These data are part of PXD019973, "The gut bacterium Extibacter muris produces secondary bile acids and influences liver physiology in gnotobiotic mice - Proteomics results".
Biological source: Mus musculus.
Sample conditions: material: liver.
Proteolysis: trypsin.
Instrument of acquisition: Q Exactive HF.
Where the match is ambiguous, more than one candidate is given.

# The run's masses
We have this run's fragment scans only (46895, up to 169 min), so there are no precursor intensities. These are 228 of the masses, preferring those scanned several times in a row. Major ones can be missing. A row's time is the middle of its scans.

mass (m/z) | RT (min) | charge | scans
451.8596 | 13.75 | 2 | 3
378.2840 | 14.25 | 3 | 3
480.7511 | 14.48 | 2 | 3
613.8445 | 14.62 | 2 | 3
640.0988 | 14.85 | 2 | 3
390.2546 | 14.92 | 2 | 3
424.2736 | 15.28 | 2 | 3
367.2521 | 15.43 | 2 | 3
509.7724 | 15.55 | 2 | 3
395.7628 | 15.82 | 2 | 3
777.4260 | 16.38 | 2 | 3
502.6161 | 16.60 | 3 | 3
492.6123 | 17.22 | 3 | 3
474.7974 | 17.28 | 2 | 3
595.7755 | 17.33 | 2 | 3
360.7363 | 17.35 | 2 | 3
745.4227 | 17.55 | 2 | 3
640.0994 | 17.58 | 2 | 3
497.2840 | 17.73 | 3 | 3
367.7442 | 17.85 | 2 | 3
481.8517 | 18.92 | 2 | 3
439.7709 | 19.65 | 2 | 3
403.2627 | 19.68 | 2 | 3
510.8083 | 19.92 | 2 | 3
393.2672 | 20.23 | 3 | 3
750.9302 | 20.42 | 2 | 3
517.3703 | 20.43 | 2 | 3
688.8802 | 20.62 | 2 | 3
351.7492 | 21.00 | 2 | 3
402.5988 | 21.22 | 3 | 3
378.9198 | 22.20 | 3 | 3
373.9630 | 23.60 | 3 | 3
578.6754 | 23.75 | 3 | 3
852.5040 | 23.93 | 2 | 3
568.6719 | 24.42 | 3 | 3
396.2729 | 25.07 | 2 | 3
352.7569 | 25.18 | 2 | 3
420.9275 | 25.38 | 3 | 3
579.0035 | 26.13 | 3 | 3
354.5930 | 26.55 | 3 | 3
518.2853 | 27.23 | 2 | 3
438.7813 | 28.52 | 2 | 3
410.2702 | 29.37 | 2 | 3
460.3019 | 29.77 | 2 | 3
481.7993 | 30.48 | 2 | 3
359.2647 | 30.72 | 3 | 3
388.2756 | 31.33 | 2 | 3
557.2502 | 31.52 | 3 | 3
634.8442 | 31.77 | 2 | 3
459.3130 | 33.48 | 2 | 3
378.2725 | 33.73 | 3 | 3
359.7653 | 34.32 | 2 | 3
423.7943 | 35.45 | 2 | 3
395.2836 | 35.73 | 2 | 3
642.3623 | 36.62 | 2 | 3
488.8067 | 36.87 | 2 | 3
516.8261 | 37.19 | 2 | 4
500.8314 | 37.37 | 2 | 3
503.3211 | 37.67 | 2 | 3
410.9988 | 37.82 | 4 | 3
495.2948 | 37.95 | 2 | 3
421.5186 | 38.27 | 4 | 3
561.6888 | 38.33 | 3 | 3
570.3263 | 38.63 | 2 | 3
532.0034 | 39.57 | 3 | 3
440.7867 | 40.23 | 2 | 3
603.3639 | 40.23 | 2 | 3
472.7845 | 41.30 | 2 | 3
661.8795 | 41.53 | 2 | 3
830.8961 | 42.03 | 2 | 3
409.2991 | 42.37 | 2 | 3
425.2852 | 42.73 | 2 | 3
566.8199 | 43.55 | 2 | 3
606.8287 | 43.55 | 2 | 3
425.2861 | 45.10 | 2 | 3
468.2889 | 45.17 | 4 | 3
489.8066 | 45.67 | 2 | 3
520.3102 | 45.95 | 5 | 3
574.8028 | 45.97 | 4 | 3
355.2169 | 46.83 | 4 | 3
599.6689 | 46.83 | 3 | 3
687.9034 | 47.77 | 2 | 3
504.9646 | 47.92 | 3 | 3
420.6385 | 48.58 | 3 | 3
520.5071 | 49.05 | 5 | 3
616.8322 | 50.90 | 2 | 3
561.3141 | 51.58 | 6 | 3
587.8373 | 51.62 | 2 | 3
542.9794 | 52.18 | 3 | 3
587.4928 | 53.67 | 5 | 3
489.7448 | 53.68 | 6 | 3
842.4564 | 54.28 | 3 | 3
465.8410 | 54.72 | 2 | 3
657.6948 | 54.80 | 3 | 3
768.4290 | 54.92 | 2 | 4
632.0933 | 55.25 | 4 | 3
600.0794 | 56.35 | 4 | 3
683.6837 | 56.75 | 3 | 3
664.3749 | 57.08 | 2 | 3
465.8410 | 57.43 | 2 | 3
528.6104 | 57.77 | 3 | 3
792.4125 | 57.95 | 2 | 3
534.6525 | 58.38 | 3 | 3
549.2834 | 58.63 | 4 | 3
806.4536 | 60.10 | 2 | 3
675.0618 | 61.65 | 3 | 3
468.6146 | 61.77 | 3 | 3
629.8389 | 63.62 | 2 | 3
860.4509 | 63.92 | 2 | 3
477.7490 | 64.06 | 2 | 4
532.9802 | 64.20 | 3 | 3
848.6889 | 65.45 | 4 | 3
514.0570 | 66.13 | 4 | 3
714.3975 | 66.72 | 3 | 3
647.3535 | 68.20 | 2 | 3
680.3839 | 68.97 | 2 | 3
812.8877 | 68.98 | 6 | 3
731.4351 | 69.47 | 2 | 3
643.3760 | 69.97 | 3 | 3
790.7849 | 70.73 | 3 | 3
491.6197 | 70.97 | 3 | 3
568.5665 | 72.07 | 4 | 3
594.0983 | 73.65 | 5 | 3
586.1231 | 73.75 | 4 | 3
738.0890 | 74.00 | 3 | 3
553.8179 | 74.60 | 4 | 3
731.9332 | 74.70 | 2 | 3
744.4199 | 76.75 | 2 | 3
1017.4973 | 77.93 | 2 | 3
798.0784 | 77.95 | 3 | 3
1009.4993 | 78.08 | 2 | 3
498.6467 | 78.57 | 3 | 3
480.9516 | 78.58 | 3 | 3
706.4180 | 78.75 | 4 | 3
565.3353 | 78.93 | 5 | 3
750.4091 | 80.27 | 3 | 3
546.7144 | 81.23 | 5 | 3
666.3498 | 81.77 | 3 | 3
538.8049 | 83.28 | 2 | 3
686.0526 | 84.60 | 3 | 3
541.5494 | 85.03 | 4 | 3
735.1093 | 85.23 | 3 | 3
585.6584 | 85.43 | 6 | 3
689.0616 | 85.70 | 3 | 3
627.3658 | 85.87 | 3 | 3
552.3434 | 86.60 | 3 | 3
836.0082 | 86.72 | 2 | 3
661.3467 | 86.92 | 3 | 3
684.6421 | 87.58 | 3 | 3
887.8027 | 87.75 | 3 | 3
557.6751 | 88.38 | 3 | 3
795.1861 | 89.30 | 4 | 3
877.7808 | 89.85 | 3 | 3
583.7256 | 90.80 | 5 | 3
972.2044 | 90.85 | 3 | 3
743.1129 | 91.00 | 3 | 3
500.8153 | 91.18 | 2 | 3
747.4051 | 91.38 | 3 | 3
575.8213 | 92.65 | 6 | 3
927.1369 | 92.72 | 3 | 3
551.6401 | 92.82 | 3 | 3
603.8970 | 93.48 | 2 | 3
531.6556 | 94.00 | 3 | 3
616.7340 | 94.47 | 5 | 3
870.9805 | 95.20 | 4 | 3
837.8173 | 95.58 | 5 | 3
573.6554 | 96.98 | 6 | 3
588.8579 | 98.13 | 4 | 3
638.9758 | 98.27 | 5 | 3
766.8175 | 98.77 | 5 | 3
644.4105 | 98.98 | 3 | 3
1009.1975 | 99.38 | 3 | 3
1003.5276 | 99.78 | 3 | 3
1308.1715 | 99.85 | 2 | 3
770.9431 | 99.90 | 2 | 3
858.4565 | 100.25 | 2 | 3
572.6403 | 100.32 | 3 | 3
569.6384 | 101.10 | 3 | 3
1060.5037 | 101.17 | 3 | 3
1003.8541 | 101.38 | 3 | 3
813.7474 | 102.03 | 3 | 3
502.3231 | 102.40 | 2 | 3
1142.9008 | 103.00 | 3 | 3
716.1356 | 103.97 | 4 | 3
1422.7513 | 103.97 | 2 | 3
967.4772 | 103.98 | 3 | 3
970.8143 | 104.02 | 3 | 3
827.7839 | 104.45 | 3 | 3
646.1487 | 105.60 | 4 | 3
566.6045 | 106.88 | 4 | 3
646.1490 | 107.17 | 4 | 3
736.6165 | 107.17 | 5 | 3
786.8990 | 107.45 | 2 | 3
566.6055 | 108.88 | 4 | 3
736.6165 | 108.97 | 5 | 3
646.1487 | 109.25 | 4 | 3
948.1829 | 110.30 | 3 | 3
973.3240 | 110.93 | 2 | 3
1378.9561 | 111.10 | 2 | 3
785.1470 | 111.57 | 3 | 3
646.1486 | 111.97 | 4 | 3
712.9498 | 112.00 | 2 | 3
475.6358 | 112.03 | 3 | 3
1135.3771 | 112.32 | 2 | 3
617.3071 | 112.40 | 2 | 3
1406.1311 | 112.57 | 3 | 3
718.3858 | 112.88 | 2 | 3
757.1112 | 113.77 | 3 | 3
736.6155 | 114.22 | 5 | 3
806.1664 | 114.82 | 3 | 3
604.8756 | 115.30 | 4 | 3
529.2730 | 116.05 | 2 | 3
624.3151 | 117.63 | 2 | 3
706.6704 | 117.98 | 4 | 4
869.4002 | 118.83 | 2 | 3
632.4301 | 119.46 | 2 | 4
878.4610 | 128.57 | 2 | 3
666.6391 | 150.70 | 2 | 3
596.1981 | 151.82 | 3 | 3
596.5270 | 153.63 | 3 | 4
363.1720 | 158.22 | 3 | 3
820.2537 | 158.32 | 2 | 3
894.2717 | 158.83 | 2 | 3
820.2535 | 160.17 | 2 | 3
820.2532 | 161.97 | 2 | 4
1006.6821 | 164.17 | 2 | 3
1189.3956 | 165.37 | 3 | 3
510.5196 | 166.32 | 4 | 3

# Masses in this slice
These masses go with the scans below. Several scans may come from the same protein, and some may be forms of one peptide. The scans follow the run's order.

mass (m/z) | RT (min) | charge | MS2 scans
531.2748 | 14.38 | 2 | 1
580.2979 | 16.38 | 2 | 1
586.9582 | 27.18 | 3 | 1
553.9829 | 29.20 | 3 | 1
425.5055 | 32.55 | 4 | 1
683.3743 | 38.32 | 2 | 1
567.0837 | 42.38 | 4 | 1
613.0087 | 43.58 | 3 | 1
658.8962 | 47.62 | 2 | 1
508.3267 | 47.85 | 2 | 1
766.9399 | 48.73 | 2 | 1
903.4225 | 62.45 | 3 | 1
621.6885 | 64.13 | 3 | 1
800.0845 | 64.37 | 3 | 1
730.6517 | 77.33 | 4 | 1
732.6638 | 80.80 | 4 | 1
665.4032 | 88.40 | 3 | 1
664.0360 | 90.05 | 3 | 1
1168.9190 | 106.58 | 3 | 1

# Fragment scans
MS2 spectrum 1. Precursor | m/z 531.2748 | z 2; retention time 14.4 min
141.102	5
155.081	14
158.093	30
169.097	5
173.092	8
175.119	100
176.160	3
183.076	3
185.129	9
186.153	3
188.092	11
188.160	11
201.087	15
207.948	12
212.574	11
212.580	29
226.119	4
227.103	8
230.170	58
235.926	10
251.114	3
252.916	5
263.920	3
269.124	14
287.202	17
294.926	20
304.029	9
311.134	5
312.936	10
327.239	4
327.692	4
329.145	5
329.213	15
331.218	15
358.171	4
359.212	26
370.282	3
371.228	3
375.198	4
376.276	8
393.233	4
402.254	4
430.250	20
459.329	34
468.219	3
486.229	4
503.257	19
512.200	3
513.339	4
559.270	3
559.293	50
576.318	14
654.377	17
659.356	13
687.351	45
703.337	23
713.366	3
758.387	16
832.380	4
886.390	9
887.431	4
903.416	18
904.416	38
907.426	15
Peaks accounted for:
* 158.093 = y1-NH3
* 173.092 = int AE-CO
* 175.119 = y1
* 183.076 = int AE-H2O
* 201.087 = int AE
* 230.170 = whole tag
* 311.134 = int AEQ-H2O
* 329.145 = int AEQ
* 331.218 = a1
* 358.171 = y3-NH3
* 359.212 = b1
* 375.198 = y3
* 402.254 = a2
* 430.250 = b2
* 486.229 = y4-NH3
* 503.257 = y4
* 559.293 = b3
* 659.356 = a4
* 687.351 = b4
* 703.337 = y6
* 758.387 = b5
* 887.431 = b6
First choice: [TMT6plex]-EAEQAER (almost certain, 98%)
From: Apoptotic chromatin condensation inducer in the nucleus (Acin1, Q9JIX8)

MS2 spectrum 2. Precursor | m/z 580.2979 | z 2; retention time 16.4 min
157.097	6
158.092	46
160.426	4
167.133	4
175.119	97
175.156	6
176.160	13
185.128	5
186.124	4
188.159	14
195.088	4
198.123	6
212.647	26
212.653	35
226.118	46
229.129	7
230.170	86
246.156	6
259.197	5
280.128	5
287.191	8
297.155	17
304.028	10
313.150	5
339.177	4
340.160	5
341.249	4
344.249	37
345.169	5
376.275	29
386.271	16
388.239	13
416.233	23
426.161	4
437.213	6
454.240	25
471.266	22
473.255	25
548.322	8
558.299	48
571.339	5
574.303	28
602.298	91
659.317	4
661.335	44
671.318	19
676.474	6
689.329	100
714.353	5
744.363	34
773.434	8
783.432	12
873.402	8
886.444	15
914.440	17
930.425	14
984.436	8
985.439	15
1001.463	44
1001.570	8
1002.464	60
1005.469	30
Peaks accounted for:
* 158.092 = y1-NH3
* 175.119 = y1
* 198.123 = int PQ-CO
* 226.118 = int PQ
* 229.129 = y2-NH3
* 230.170 = whole tag
* 246.156 = y2
* 259.197 = a1
* 287.191 = b1
* 297.155 = int PQA
* 313.150 = int SPQ
* 388.239 = a2
* 416.233 = b2
* 454.240 = y4-NH3
* 471.266 = y4
* 473.255 = b3
* 558.299 = y5
* 574.303 = a4
* 602.298 = b4
* 661.335 = a5
* 671.318 = b5-H2O
* 689.329 = b5
* 744.363 = y7
* 873.402 = y8
* 886.444 = a7
* 914.440 = b7
First choice: [TMT6plex]-GEGESPQAR (almost certain, 99%)
From: Vinculin (Vcl, Q64727)

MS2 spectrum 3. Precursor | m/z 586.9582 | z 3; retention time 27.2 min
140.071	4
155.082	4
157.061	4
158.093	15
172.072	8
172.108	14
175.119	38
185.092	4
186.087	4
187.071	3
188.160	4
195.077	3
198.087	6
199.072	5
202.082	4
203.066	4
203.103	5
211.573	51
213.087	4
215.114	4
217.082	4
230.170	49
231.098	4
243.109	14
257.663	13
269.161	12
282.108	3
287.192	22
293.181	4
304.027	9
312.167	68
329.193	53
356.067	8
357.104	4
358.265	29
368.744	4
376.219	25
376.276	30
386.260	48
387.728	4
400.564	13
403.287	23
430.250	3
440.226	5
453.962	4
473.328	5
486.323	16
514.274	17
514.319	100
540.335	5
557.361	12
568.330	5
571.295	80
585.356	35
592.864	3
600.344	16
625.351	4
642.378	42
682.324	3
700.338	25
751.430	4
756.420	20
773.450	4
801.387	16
Peaks accounted for:
* 155.082 = int PG
* 158.093 = y1-NH3
* 172.072 = int GN
* 175.119 = y1
* 186.087 = int GQ
* 187.071 = int EG
* 199.072 = int DT-H2O
* 202.082 = int NS
* 203.066 = int SD
* 203.103 = int TE-CO
* 213.087 = int TE-H2O
* 215.114 = y2-NH3
* 217.082 = int DT
* 230.170 = whole tag
* 231.098 = int TE
* 243.109 = int AGN
* 287.192 = b1
* 312.167 = y3-NH3
* 329.193 = y3
* 358.265 = a2
* 386.260 = b2
* 440.226 = y4-NH3
* 486.323 = a3
* 514.274 = y5
* 514.319 = b3
* 557.361 = a4
* 568.330 = b4-NH3
* 571.295 = y6
* 585.356 = b4
* 625.351 = b5-NH3
* 642.378 = b5
* 682.324 = y7-H2O
* 700.338 = y7
* 756.420 = b6
* 801.387 = y8
First choice: [TMT6plex]-GVQAGNSDTEGGQPGR (almost certain, 99%)
From: Apoptotic chromatin condensation inducer in the nucleus (Acin1, Q9JIX8)

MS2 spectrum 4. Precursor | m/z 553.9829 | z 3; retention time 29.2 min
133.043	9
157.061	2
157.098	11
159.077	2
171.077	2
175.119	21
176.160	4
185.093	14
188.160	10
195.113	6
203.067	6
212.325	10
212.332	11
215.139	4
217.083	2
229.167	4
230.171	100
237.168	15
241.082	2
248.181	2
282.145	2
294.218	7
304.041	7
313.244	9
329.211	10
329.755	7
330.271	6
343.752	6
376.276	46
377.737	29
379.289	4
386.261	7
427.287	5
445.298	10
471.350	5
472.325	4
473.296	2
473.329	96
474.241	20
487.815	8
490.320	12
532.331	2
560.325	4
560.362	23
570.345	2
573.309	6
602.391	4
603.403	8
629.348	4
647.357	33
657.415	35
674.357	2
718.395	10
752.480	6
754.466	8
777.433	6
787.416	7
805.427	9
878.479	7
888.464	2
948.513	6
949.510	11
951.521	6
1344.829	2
Peaks accounted for:
* 157.098 = int PS-CO
* 159.077 = int AS
* 185.093 = int PS
* 195.113 = int PP
* 203.067 = int SD
* 230.171 = whole tag
* 237.168 = y2++
* 282.145 = int PPS
* 329.211 = y4++
* 376.276 = y1
* 377.737 = y5++
* 427.287 = b2-H2O
* 445.298 = b2
* 473.329 = y2
* 532.331 = b3
* 560.325 = int K[TMT6plex]SD
* 560.362 = y3
* 629.348 = b4-H2O
* 647.357 = b4
* 657.415 = y4
* 718.395 = b5
* 754.466 = y5
* 777.433 = a6
* 787.416 = b6-H2O
* 805.427 = b6
* 888.464 = b7-H2O
First choice: SK[TMT6plex]SDASTPPSPK[TMT6plex] (almost certain, 99%)
From: Calnexin (Canx, P35564)

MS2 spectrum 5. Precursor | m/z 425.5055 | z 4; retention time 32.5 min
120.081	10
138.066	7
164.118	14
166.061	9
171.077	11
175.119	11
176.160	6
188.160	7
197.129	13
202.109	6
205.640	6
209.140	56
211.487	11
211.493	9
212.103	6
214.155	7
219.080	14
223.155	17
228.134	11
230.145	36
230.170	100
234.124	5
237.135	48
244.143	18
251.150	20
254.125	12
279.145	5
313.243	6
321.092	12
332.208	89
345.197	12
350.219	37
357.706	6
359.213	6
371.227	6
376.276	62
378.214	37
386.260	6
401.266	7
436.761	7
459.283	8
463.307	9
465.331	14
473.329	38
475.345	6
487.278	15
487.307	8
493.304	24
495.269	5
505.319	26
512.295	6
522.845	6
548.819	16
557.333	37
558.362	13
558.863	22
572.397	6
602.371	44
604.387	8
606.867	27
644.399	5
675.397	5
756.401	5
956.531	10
Peaks accounted for:
* 209.140 = a2
* 223.155 = int LH-CO
* 228.134 = int VQ
* 230.170 = whole tag
* 237.135 = b2
* 244.143 = b4++
* 251.150 = int LH
* 332.208 = b3-H2O
* 350.219 = b3
* 357.706 = b6++
* 371.227 = y4-NH3++
* 376.276 = y1
* 436.761 = y5++
* 459.283 = a4
* 487.278 = b4
* 487.307 = y2-H2O
* 493.304 = y6++
* 505.319 = y2
* 512.295 = int QLNR
* 548.819 = y7-NH3++
* 557.333 = y7++
* 602.371 = y3
* 606.867 = y8++
* 675.397 = y9++
First choice: HVLHVQLNRPEK[TMT6plex] (almost certain, 99%)
From: Delta(3,5)-Delta(2,4)-dienoyl-CoA isomerase, mitochondrial (Ech1, O35459)

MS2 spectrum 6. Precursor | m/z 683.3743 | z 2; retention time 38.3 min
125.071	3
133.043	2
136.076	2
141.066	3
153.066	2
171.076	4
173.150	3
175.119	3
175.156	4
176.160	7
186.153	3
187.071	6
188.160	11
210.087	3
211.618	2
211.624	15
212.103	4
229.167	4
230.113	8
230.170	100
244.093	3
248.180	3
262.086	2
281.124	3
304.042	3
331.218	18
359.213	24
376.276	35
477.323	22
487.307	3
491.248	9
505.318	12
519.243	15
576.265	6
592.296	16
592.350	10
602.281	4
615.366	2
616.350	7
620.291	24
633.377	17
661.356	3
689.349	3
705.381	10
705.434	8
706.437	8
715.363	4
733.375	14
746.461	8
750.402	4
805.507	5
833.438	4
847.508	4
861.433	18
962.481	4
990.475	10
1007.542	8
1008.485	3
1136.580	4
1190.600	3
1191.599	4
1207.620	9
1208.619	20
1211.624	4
Peaks accounted for:
* 133.043 = immonium C(cam)
* 230.170 = whole tag
* 262.086 = int C[Carbamidomethyl]T
* 331.218 = a1
* 359.213 = b1
* 376.276 = y1
* 487.307 = y2-H2O
* 491.248 = a2
* 505.318 = y2
* 519.243 = b2
* 592.296 = a3
* 602.281 = b3-H2O
* 615.366 = y3-H2O
* 616.350 = y3-NH3
* 620.291 = b3
* 633.377 = y3
* 705.381 = a4
* 715.363 = b4-H2O
* 733.375 = b4
* 746.461 = y4
* 833.438 = a5
* 847.508 = y5
* 861.433 = b5
* 962.481 = a6
* 990.475 = b6
* 1007.542 = y6
First choice: [TMT6plex]-EC[Carbamidomethyl]TIQEK[TMT6plex] (almost certain, 99%)
From: PHD finger-like domain-containing protein 5A (Phf5a, P83870)

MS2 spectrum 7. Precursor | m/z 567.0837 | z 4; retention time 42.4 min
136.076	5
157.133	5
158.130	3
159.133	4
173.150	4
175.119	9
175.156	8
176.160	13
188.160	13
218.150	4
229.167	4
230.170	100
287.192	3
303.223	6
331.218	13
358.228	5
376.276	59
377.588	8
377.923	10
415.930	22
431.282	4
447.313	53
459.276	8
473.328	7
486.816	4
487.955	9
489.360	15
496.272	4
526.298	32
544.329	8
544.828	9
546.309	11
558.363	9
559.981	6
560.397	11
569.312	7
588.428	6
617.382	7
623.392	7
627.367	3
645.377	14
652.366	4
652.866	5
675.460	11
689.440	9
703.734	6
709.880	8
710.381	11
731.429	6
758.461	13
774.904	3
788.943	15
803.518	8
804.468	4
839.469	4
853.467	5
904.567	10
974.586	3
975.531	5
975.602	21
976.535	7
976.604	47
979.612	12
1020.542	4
Peaks accounted for:
* 230.170 = whole tag
* 376.276 = y1
* 377.588 = b4+++
* 377.923 = b4+++ isotope
* 415.930 = b5+++
* 447.313 = y2
* 487.955 = b7+++
* 526.298 = b8+++
* 560.397 = y3
* 569.312 = b9+++
* 623.392 = b5++
* 689.440 = y4
* 731.429 = b7++
* 788.943 = b8++
* 804.468 = y5
* 853.467 = b9++
* 1020.542 = y7
First choice: [TMT6plex]-AK[TMT6plex]K[TMT6plex]DDTDDEIAK[TMT6plex] (almost certain, 99%)
From: Calnexin (Canx, P35564)

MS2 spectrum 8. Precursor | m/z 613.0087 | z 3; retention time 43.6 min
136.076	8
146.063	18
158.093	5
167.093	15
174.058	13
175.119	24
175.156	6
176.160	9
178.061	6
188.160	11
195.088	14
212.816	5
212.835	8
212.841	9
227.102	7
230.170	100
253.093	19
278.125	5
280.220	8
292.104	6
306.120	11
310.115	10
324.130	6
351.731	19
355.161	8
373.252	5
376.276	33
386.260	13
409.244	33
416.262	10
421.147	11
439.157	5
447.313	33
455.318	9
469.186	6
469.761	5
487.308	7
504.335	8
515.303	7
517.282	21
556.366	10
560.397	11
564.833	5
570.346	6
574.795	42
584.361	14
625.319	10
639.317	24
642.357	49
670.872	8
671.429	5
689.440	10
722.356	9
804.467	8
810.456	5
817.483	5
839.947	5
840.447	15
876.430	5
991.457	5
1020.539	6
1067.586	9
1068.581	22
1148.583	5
Against scan 7, the neutral mass is about 428.30 Da lighter. Shared peaks include that scan's y1, y2, y3, y4, y5 and y7. Shifted by that mass, divided by the ion's charge: that scan's b5++ to 409.244 (b3++ here), b7++ to 517.282 (b5++ here), b8++ to 574.795 (b6++ here), b9++ to 639.317 (b7++ here).
Peaks accounted for:
* 230.170 = whole tag
* 351.731 = b2++
* 376.276 = y1
* 409.244 = b3++
* 447.313 = y2
* 517.282 = b5++
* 560.397 = y3
* 574.795 = b6++
* 639.317 = b7++
* 671.429 = y4-H2O
* 689.440 = y4
* 804.467 = y5
* 817.483 = b3
* 1020.539 = y7
* 1148.583 = b6
First choice: [TMT6plex]-K[TMT6plex]DDTDDEIAK[TMT6plex] (almost certain, 99%)
From: Calnexin (Canx, P35564)

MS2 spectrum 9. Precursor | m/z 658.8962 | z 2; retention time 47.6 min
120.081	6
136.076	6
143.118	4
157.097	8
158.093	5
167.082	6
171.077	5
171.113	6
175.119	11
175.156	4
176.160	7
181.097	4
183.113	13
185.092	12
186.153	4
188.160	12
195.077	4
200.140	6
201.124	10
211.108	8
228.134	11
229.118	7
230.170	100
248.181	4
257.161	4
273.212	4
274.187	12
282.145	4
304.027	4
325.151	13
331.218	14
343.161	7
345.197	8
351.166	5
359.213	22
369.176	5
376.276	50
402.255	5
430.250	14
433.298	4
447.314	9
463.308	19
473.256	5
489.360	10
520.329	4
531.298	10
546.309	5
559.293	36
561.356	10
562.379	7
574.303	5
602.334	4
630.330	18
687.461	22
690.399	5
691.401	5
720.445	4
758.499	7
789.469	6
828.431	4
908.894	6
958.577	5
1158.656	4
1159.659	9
Peaks accounted for:
* 230.170 = whole tag
* 331.218 = a1
* 359.213 = b1
* 369.176 = int AEAP
* 376.276 = y1
* 402.255 = a2
* 430.250 = b2
* 489.360 = y2
* 531.298 = a3
* 559.293 = b3
* 602.334 = a4
* 630.330 = b4
* 687.461 = y4
* 758.499 = y5
* 828.431 = b6
* 958.577 = y7
First choice: [TMT6plex]-EAEAPTLK[TMT6plex] (almost certain, 99%)
From: Apoptotic chromatin condensation inducer in the nucleus (Acin1, Q9JIX8)

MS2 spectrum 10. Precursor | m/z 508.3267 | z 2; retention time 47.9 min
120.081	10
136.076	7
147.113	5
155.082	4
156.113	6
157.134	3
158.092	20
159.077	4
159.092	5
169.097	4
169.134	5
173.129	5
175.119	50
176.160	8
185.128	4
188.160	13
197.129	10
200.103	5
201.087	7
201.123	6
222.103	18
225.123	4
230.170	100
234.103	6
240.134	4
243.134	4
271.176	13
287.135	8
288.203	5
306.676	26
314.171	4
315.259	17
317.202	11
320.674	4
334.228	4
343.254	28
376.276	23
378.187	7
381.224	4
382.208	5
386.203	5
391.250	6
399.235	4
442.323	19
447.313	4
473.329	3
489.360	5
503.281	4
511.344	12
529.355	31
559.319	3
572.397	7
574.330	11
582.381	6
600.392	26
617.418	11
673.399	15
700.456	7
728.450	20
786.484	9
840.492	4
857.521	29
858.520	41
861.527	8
Peaks accounted for:
* 158.092 = y1-NH3
* 175.119 = y1
* 230.170 = whole tag
* 271.176 = y2-NH3
* 287.135 = int SAQ
* 288.203 = y2
* 315.259 = a1
* 343.254 = b1
* 386.203 = int VSAQ
* 399.235 = y3-NH3
* 442.323 = b2
* 511.344 = b3-H2O
* 529.355 = b3
* 572.397 = a4
* 574.330 = y5
* 582.381 = b4-H2O
* 600.392 = b4
* 673.399 = y6
* 700.456 = a5
* 728.450 = b5
First choice: [TMT6plex]-LVSAQIR (almost certain, 99%)
From: C-1-tetrahydrofolate synthase, cytoplasmic (Mthfd1, Q922D8)

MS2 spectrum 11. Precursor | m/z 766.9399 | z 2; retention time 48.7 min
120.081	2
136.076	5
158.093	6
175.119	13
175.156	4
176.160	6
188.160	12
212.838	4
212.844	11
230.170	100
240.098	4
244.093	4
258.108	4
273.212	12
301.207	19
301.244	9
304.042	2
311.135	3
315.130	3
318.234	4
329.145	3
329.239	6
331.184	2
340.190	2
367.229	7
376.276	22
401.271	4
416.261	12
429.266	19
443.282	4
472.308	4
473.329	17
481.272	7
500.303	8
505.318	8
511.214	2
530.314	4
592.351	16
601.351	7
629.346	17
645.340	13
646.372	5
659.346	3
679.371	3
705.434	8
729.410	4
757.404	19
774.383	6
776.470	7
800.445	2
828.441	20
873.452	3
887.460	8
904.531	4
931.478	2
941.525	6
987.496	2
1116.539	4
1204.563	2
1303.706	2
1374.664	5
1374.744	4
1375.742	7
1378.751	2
Peaks accounted for:
* 230.170 = whole tag
* 273.212 = a1
* 301.207 = b1
* 311.135 = int QAE-H2O
* 329.145 = int QAE
* 376.276 = y1
* 401.271 = a2
* 429.266 = b2
* 472.308 = a3
* 500.303 = b3
* 505.318 = y2
* 592.351 = y3
* 601.351 = a4
* 629.346 = b4
* 705.434 = y4
* 729.410 = a5
* 757.404 = b5
* 776.470 = y5
* 800.445 = a6
* 828.441 = b6
* 904.531 = y6
* 941.525 = b7
First choice: [TMT6plex]-AQAEQALSEK[TMT6plex] (almost certain, 99%)
From: Melanoma inhibitory activity protein 2 (Mia2, Q91ZV0)
Probable second peptide in the scan: [TMT6plex]-VNSDEVGGEALGR, charge 2, m/z 766.40; its peaks: y1 175.119, y4 416.261, b2 443.282, b3 530.314, b4 645.340, y7 659.346, b5 774.383, b6 873.452, y9 887.460, b8 987.496, b9 1116.539

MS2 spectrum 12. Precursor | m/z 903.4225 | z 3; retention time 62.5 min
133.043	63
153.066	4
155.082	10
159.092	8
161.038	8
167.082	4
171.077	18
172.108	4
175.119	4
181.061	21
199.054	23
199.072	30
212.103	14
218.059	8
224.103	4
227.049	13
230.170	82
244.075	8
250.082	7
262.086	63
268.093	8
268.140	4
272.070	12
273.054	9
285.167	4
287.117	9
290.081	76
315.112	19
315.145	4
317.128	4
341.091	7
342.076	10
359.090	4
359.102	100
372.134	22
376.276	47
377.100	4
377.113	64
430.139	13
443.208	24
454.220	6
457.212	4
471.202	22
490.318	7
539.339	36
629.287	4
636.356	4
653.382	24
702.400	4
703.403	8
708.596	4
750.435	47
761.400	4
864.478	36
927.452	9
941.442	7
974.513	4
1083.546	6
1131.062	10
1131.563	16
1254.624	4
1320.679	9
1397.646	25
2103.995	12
Peaks accounted for:
* 133.043 = a1
* 155.082 = int PG
* 159.092 = immonium W
* 212.103 = int NP
* 218.059 = int GC[Carbamidomethyl]
* 230.170 = whole tag
* 262.086 = a2
* 272.070 = b2-H2O
* 285.167 = int QR
* 290.081 = b2
* 315.112 = int PGC[Carbamidomethyl]
* 315.145 = int WQ
* 317.128 = int C[Carbamidomethyl]GV
* 359.102 = b3-H2O
* 372.134 = int PGC[Carbamidomethyl]G
* 376.276 = y1
* 377.113 = b3
* 430.139 = b4-H2O
* 457.212 = int PMID
* 471.202 = int PGC[Carbamidomethyl]GV
* 539.339 = y2
* 636.356 = y3-NH3
* 653.382 = y3
* 750.435 = y4
* 864.478 = y5
* 1131.062 = y17++
* 1131.563 = y17++ isotope
* 1320.679 = y9
First choice: C[Carbamidomethyl]ESAPGC[Carbamidomethyl]GVWQRPMIDNPNYK[TMT6plex] (highly likely, 90%)
From: Calnexin (Canx, P35564)

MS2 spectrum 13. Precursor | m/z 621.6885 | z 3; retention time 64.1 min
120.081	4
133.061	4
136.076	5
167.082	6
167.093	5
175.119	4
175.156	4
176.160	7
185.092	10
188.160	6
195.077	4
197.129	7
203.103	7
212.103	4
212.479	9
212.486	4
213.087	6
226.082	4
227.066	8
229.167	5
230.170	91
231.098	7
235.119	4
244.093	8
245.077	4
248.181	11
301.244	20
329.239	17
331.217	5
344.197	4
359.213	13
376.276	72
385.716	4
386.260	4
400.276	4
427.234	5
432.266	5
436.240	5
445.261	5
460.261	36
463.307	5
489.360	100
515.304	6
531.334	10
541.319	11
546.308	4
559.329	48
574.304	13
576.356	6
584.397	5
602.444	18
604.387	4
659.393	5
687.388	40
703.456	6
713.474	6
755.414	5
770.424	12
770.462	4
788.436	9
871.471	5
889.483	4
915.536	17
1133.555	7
Peaks accounted for:
* 185.092 = int TT-H2O
* 203.103 = int TT
* 213.087 = int TE-H2O
* 227.066 = int ED-H2O
* 230.170 = whole tag
* 231.098 = int TE
* 244.093 = int DQ
* 245.077 = int ED
* 331.217 = a1
* 359.213 = b1
* 376.276 = y1
* 432.266 = a2
* 460.261 = b2
* 489.360 = y2
* 531.334 = a3
* 541.319 = b3-H2O
* 559.329 = b3
* 602.444 = y3
* 659.393 = a4
* 687.388 = b4
* 713.474 = y4-NH3
* 770.424 = b5-H2O
* 788.436 = b5
* 871.471 = b6-H2O
* 889.483 = b6
* 1133.555 = b8
First choice: [TMT6plex]-ETVQTTEDQILK[TMT6plex] (almost certain, 99%)
From: Vinculin (Vcl, Q64727)

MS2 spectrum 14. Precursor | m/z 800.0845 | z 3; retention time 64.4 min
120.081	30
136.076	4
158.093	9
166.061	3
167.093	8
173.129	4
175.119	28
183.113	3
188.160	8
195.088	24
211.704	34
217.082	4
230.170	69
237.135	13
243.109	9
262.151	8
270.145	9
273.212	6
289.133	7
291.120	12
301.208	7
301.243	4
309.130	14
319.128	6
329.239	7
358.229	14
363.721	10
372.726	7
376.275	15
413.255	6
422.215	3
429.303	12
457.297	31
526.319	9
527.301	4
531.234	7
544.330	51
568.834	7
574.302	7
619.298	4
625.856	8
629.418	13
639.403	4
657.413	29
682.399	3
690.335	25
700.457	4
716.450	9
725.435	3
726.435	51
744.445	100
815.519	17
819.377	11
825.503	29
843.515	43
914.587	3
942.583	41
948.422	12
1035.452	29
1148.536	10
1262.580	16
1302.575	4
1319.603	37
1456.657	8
Peaks accounted for:
* 158.093 = y1-NH3
* 167.093 = int HG-CO
* 175.119 = y1
* 195.088 = int HG
* 217.082 = int SE
* 230.170 = whole tag
* 237.135 = int VH
* 243.109 = int NQ
* 273.212 = a1
* 289.133 = y2-NH3
* 301.208 = b1
* 309.130 = int HGN
* 358.229 = b2
* 422.215 = int HGNL
* 429.303 = a3
* 457.297 = b3
* 526.319 = b4-H2O
* 531.234 = y4-NH3
* 544.330 = b4
* 568.834 = b10++
* 619.298 = y5
* 625.856 = b11++
* 629.418 = a5
* 639.403 = b5-H2O
* 657.413 = b5
* 682.399 = b12++
* 690.335 = y6
* 716.450 = a6
* 726.435 = b6-H2O
* 744.445 = b6
* 815.519 = a7
* 819.377 = y7
* 825.503 = b7-H2O
* 843.515 = b7
* 914.587 = a8
* 942.583 = b8
* 948.422 = y8
* 1035.452 = y9
* 1148.536 = y10
* 1262.580 = y11
* 1302.575 = y12-NH3
* 1319.603 = y12
* 1456.657 = y13
First choice: [TMT6plex]-AGVSISVVHGNLSEEAANQMR (almost certain, 99%)
From: Oxygen-dependent coproporphyrinogen-III oxidase, mitochondrial (Cpox, P36552)

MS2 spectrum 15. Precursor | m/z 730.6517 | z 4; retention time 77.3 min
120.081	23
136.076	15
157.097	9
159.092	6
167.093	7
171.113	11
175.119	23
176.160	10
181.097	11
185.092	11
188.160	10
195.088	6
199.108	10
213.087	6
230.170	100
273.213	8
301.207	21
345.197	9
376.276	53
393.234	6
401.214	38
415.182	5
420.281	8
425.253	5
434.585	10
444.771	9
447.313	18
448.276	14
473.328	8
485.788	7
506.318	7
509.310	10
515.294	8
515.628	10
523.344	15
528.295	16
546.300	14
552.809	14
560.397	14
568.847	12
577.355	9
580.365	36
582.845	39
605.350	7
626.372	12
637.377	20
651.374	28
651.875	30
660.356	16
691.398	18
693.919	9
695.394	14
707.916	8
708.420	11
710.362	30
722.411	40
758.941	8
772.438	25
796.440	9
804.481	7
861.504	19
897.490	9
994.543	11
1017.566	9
Peaks accounted for:
* 120.081 = immonium F
* 230.170 = whole tag
* 273.213 = a1
* 301.207 = b1
* 376.276 = y1
* 415.182 = int EPTS
* 420.281 = a2
* 434.585 = b7+++
* 448.276 = b2
* 506.318 = y2-NH3
* 509.310 = b5++
* 515.294 = b9+++
* 515.628 = b9+++ isotope
* 523.344 = y2
* 546.300 = y8++
* 580.365 = y3
* 582.845 = b6++
* 651.374 = b7++
* 651.875 = b7++ isotope
* 660.356 = b4
* 695.394 = y4
* 707.916 = b8++
* 708.420 = b8++ isotope
* 772.438 = b9++
* 796.440 = y5
* 897.490 = y6
* 994.543 = y7
First choice: [TMT6plex]-AFPDK[TMT6plex]FHLEPTSPPTTDGFK[TMT6plex] (almost certain, 99%)
From: Glycogen [starch] synthase, liver (Gys2, Q8VCB3)

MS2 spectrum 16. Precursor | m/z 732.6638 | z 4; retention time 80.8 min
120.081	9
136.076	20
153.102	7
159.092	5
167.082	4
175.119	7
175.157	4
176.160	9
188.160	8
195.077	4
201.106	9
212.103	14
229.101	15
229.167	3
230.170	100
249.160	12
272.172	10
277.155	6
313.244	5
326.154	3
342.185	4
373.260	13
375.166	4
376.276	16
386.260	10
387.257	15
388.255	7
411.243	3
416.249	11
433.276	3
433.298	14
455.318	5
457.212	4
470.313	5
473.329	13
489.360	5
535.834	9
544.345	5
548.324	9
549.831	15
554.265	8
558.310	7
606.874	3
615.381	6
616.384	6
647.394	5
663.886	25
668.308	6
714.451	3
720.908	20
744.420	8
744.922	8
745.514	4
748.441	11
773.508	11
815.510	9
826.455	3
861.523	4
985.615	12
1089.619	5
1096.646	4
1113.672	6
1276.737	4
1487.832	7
Peaks accounted for:
* 136.076 = immonium Y
* 159.092 = immonium W
* 175.119 = y1
* 230.170 = whole tag
* 272.172 = y2
* 326.154 = int PPM
* 342.185 = int PMI
* 375.166 = int PNY
* 387.257 = b2++
* 388.255 = a1
* 416.249 = b1
* 457.212 = int PMID
* 549.831 = b5++
* 554.265 = int PPMID
* 663.886 = b7++
* 668.308 = int PPMIDN
* 714.451 = int GIWK[TMT6plex]
* 720.908 = b8++
* 744.420 = y10++
* 744.922 = y10++ isotope
* 745.514 = a2
* 773.508 = b2
* 815.510 = y4
* 826.455 = b10++
* 985.615 = y6
* 1096.646 = y7-NH3
* 1113.672 = y7
* 1276.737 = y8
* 1487.832 = y10
First choice: [TMT6plex]-WK[TMT6plex]PPMIDNPNYQGIWK[TMT6plex]PR (almost certain, 99%)
From: Calnexin (Canx, P35564)

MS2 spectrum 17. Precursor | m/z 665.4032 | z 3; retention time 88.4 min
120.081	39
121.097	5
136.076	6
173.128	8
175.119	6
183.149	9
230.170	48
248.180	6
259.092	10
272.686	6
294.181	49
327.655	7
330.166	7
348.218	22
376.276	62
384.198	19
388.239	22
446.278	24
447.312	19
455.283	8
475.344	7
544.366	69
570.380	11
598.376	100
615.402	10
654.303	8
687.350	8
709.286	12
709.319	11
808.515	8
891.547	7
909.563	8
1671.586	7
Peaks accounted for:
* 230.170 = whole tag
* 259.092 = int EE
* 272.686 = y3++
* 330.166 = int TVE
* 376.276 = y1
* 388.239 = b2
* 447.312 = y2
* 544.366 = y3
* 570.380 = a4
* 598.376 = b4
* 615.402 = y4
* 808.515 = b6
* 891.547 = b7-H2O
* 909.563 = b7
First choice: [TMT6plex]-SAPLPLTVEELAPAK[TMT6plex] (almost certain, 99%)
From: a variant or close relative of Apoptotic chromatin condensation inducer in the nucleus (Acin1, Q9JIX8)

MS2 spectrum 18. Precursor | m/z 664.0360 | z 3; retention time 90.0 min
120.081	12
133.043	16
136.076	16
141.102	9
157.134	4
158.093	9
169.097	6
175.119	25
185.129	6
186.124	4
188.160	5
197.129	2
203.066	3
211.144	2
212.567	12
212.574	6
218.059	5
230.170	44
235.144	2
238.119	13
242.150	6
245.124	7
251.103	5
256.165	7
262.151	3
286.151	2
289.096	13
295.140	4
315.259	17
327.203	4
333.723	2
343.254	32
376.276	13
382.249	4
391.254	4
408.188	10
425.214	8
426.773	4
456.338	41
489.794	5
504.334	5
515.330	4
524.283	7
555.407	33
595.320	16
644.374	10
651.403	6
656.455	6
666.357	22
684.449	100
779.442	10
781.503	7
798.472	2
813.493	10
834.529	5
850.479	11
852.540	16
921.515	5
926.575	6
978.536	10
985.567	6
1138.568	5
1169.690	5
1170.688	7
Peaks accounted for:
* 133.043 = immonium C(cam)
* 136.076 = immonium Y
* 141.102 = int PA-CO
* 157.134 = int AL-CO
* 158.093 = y1-NH3
* 169.097 = int PA
* 175.119 = y1
* 185.129 = int AL
* 218.059 = int C[Carbamidomethyl]G
* 230.170 = whole tag
* 242.150 = int AAV
* 245.124 = y2-NH3
* 251.103 = int YS
* 256.165 = int AAL
* 262.151 = y2
* 289.096 = int AC[Carbamidomethyl]G
* 315.259 = a1
* 327.203 = int AALA
* 343.254 = b1
* 408.188 = y3-NH3
* 425.214 = y3
* 456.338 = b2
* 524.283 = y4
* 555.407 = b3
* 595.320 = y5
* 656.455 = a4
* 666.357 = y6
* 684.449 = b4
* 779.442 = y7
* 781.503 = b5
* 834.529 = b6-H2O
* 850.479 = y8
* 852.540 = b6
* 921.515 = y9
* 978.536 = y10
* 1138.568 = y11
First choice: [TMT6plex]-ILVEPAC[Carbamidomethyl]GAALAAVYSR (almost certain, 99%)
From: L-serine dehydratase/L-threonine deaminase (Sds, Q8VBT2)
Probable second peptide in the scan: [TMT6plex]-IILDELVQR, charge 2, m/z 664.41; its peaks: y4 515.330, y5 644.374, b5 813.493, b6 926.575, y8 985.567

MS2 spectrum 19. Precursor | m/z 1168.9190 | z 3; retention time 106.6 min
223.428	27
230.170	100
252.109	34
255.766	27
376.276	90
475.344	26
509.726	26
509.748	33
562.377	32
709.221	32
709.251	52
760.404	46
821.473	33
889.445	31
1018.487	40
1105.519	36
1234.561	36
Peaks accounted for:
* 230.170 = whole tag
* 252.109 = int HN
* 376.276 = y1
* 475.344 = y2
* 562.377 = y3
* 760.404 = b5
* 821.473 = y5
* 889.445 = b6
* 1018.487 = b7
* 1105.519 = b8
* 1234.561 = b9
First choice: [TMT6plex]-TNISDEESEQATEMLVHNAQNLMQSVK[TMT6plex] (highly likely, 90%)
From: Vinculin (Vcl, Q64727)

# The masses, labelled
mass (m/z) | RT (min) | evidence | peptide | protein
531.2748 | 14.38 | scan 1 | [TMT6plex]-EAEQAER | Acin1
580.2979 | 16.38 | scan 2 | [TMT6plex]-GEGESPQAR | Vcl
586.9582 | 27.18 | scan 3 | [TMT6plex]-GVQAGNSDTEGGQPGR | Acin1
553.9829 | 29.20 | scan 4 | SK[TMT6plex]SDASTPPSPK[TMT6plex] | Canx
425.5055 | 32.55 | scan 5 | HVLHVQLNRPEK[TMT6plex] | Ech1
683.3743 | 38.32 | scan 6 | [TMT6plex]-EC[Carbamidomethyl]TIQEK[TMT6plex] | Phf5a
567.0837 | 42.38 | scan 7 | [TMT6plex]-AK[TMT6plex]K[TMT6plex]DDTDDEIAK[TMT6plex] | Canx
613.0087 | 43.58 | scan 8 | [TMT6plex]-K[TMT6plex]DDTDDEIAK[TMT6plex] | Canx
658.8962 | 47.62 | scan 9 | [TMT6plex]-EAEAPTLK[TMT6plex] | Acin1
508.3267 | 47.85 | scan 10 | [TMT6plex]-LVSAQIR | Mthfd1
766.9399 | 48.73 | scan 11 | [TMT6plex]-AQAEQALSEK[TMT6plex] | Mia2
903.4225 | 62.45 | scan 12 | C[Carbamidomethyl]ESAPGC[Carbamidomethyl]GVWQRPMIDNPNYK[TMT6plex] | Canx
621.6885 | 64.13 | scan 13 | [TMT6plex]-ETVQTTEDQILK[TMT6plex] | Vcl
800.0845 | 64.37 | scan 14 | [TMT6plex]-AGVSISVVHGNLSEEAANQMR | Cpox
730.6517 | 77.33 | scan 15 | [TMT6plex]-AFPDK[TMT6plex]FHLEPTSPPTTDGFK[TMT6plex] | Gys2
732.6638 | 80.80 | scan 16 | [TMT6plex]-WK[TMT6plex]PPMIDNPNYQGIWK[TMT6plex]PR | Canx
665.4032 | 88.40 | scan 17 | [TMT6plex]-SAPLPLTVEELAPAK[TMT6plex] | a variant or close relative of Acin1
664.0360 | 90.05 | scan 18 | [TMT6plex]-ILVEPAC[Carbamidomethyl]GAALAAVYSR | Sds
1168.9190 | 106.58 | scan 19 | [TMT6plex]-TNISDEESEQATEMLVHNAQNLMQSVK[TMT6plex] | Vcl

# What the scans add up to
- Scans 1, 3, 9 and 17: 4 peptides of Apoptotic chromatin condensation inducer in the nucleus (Acin1, Q9JIX8) or of its close relatives.
- Scans 2, 13 and 19: 3 peptides of Vinculin (Vcl, Q64727). These scans cover residues 60-71, 562-570 and 1009-1035 of its 1066 residues.
- Scans 4, 7, 8, 12 and 16: 5 peptides of Calnexin (Canx, P35564). These scans cover residues 47-58, 89-100, 361-381 and 384-401 of its 591 residues.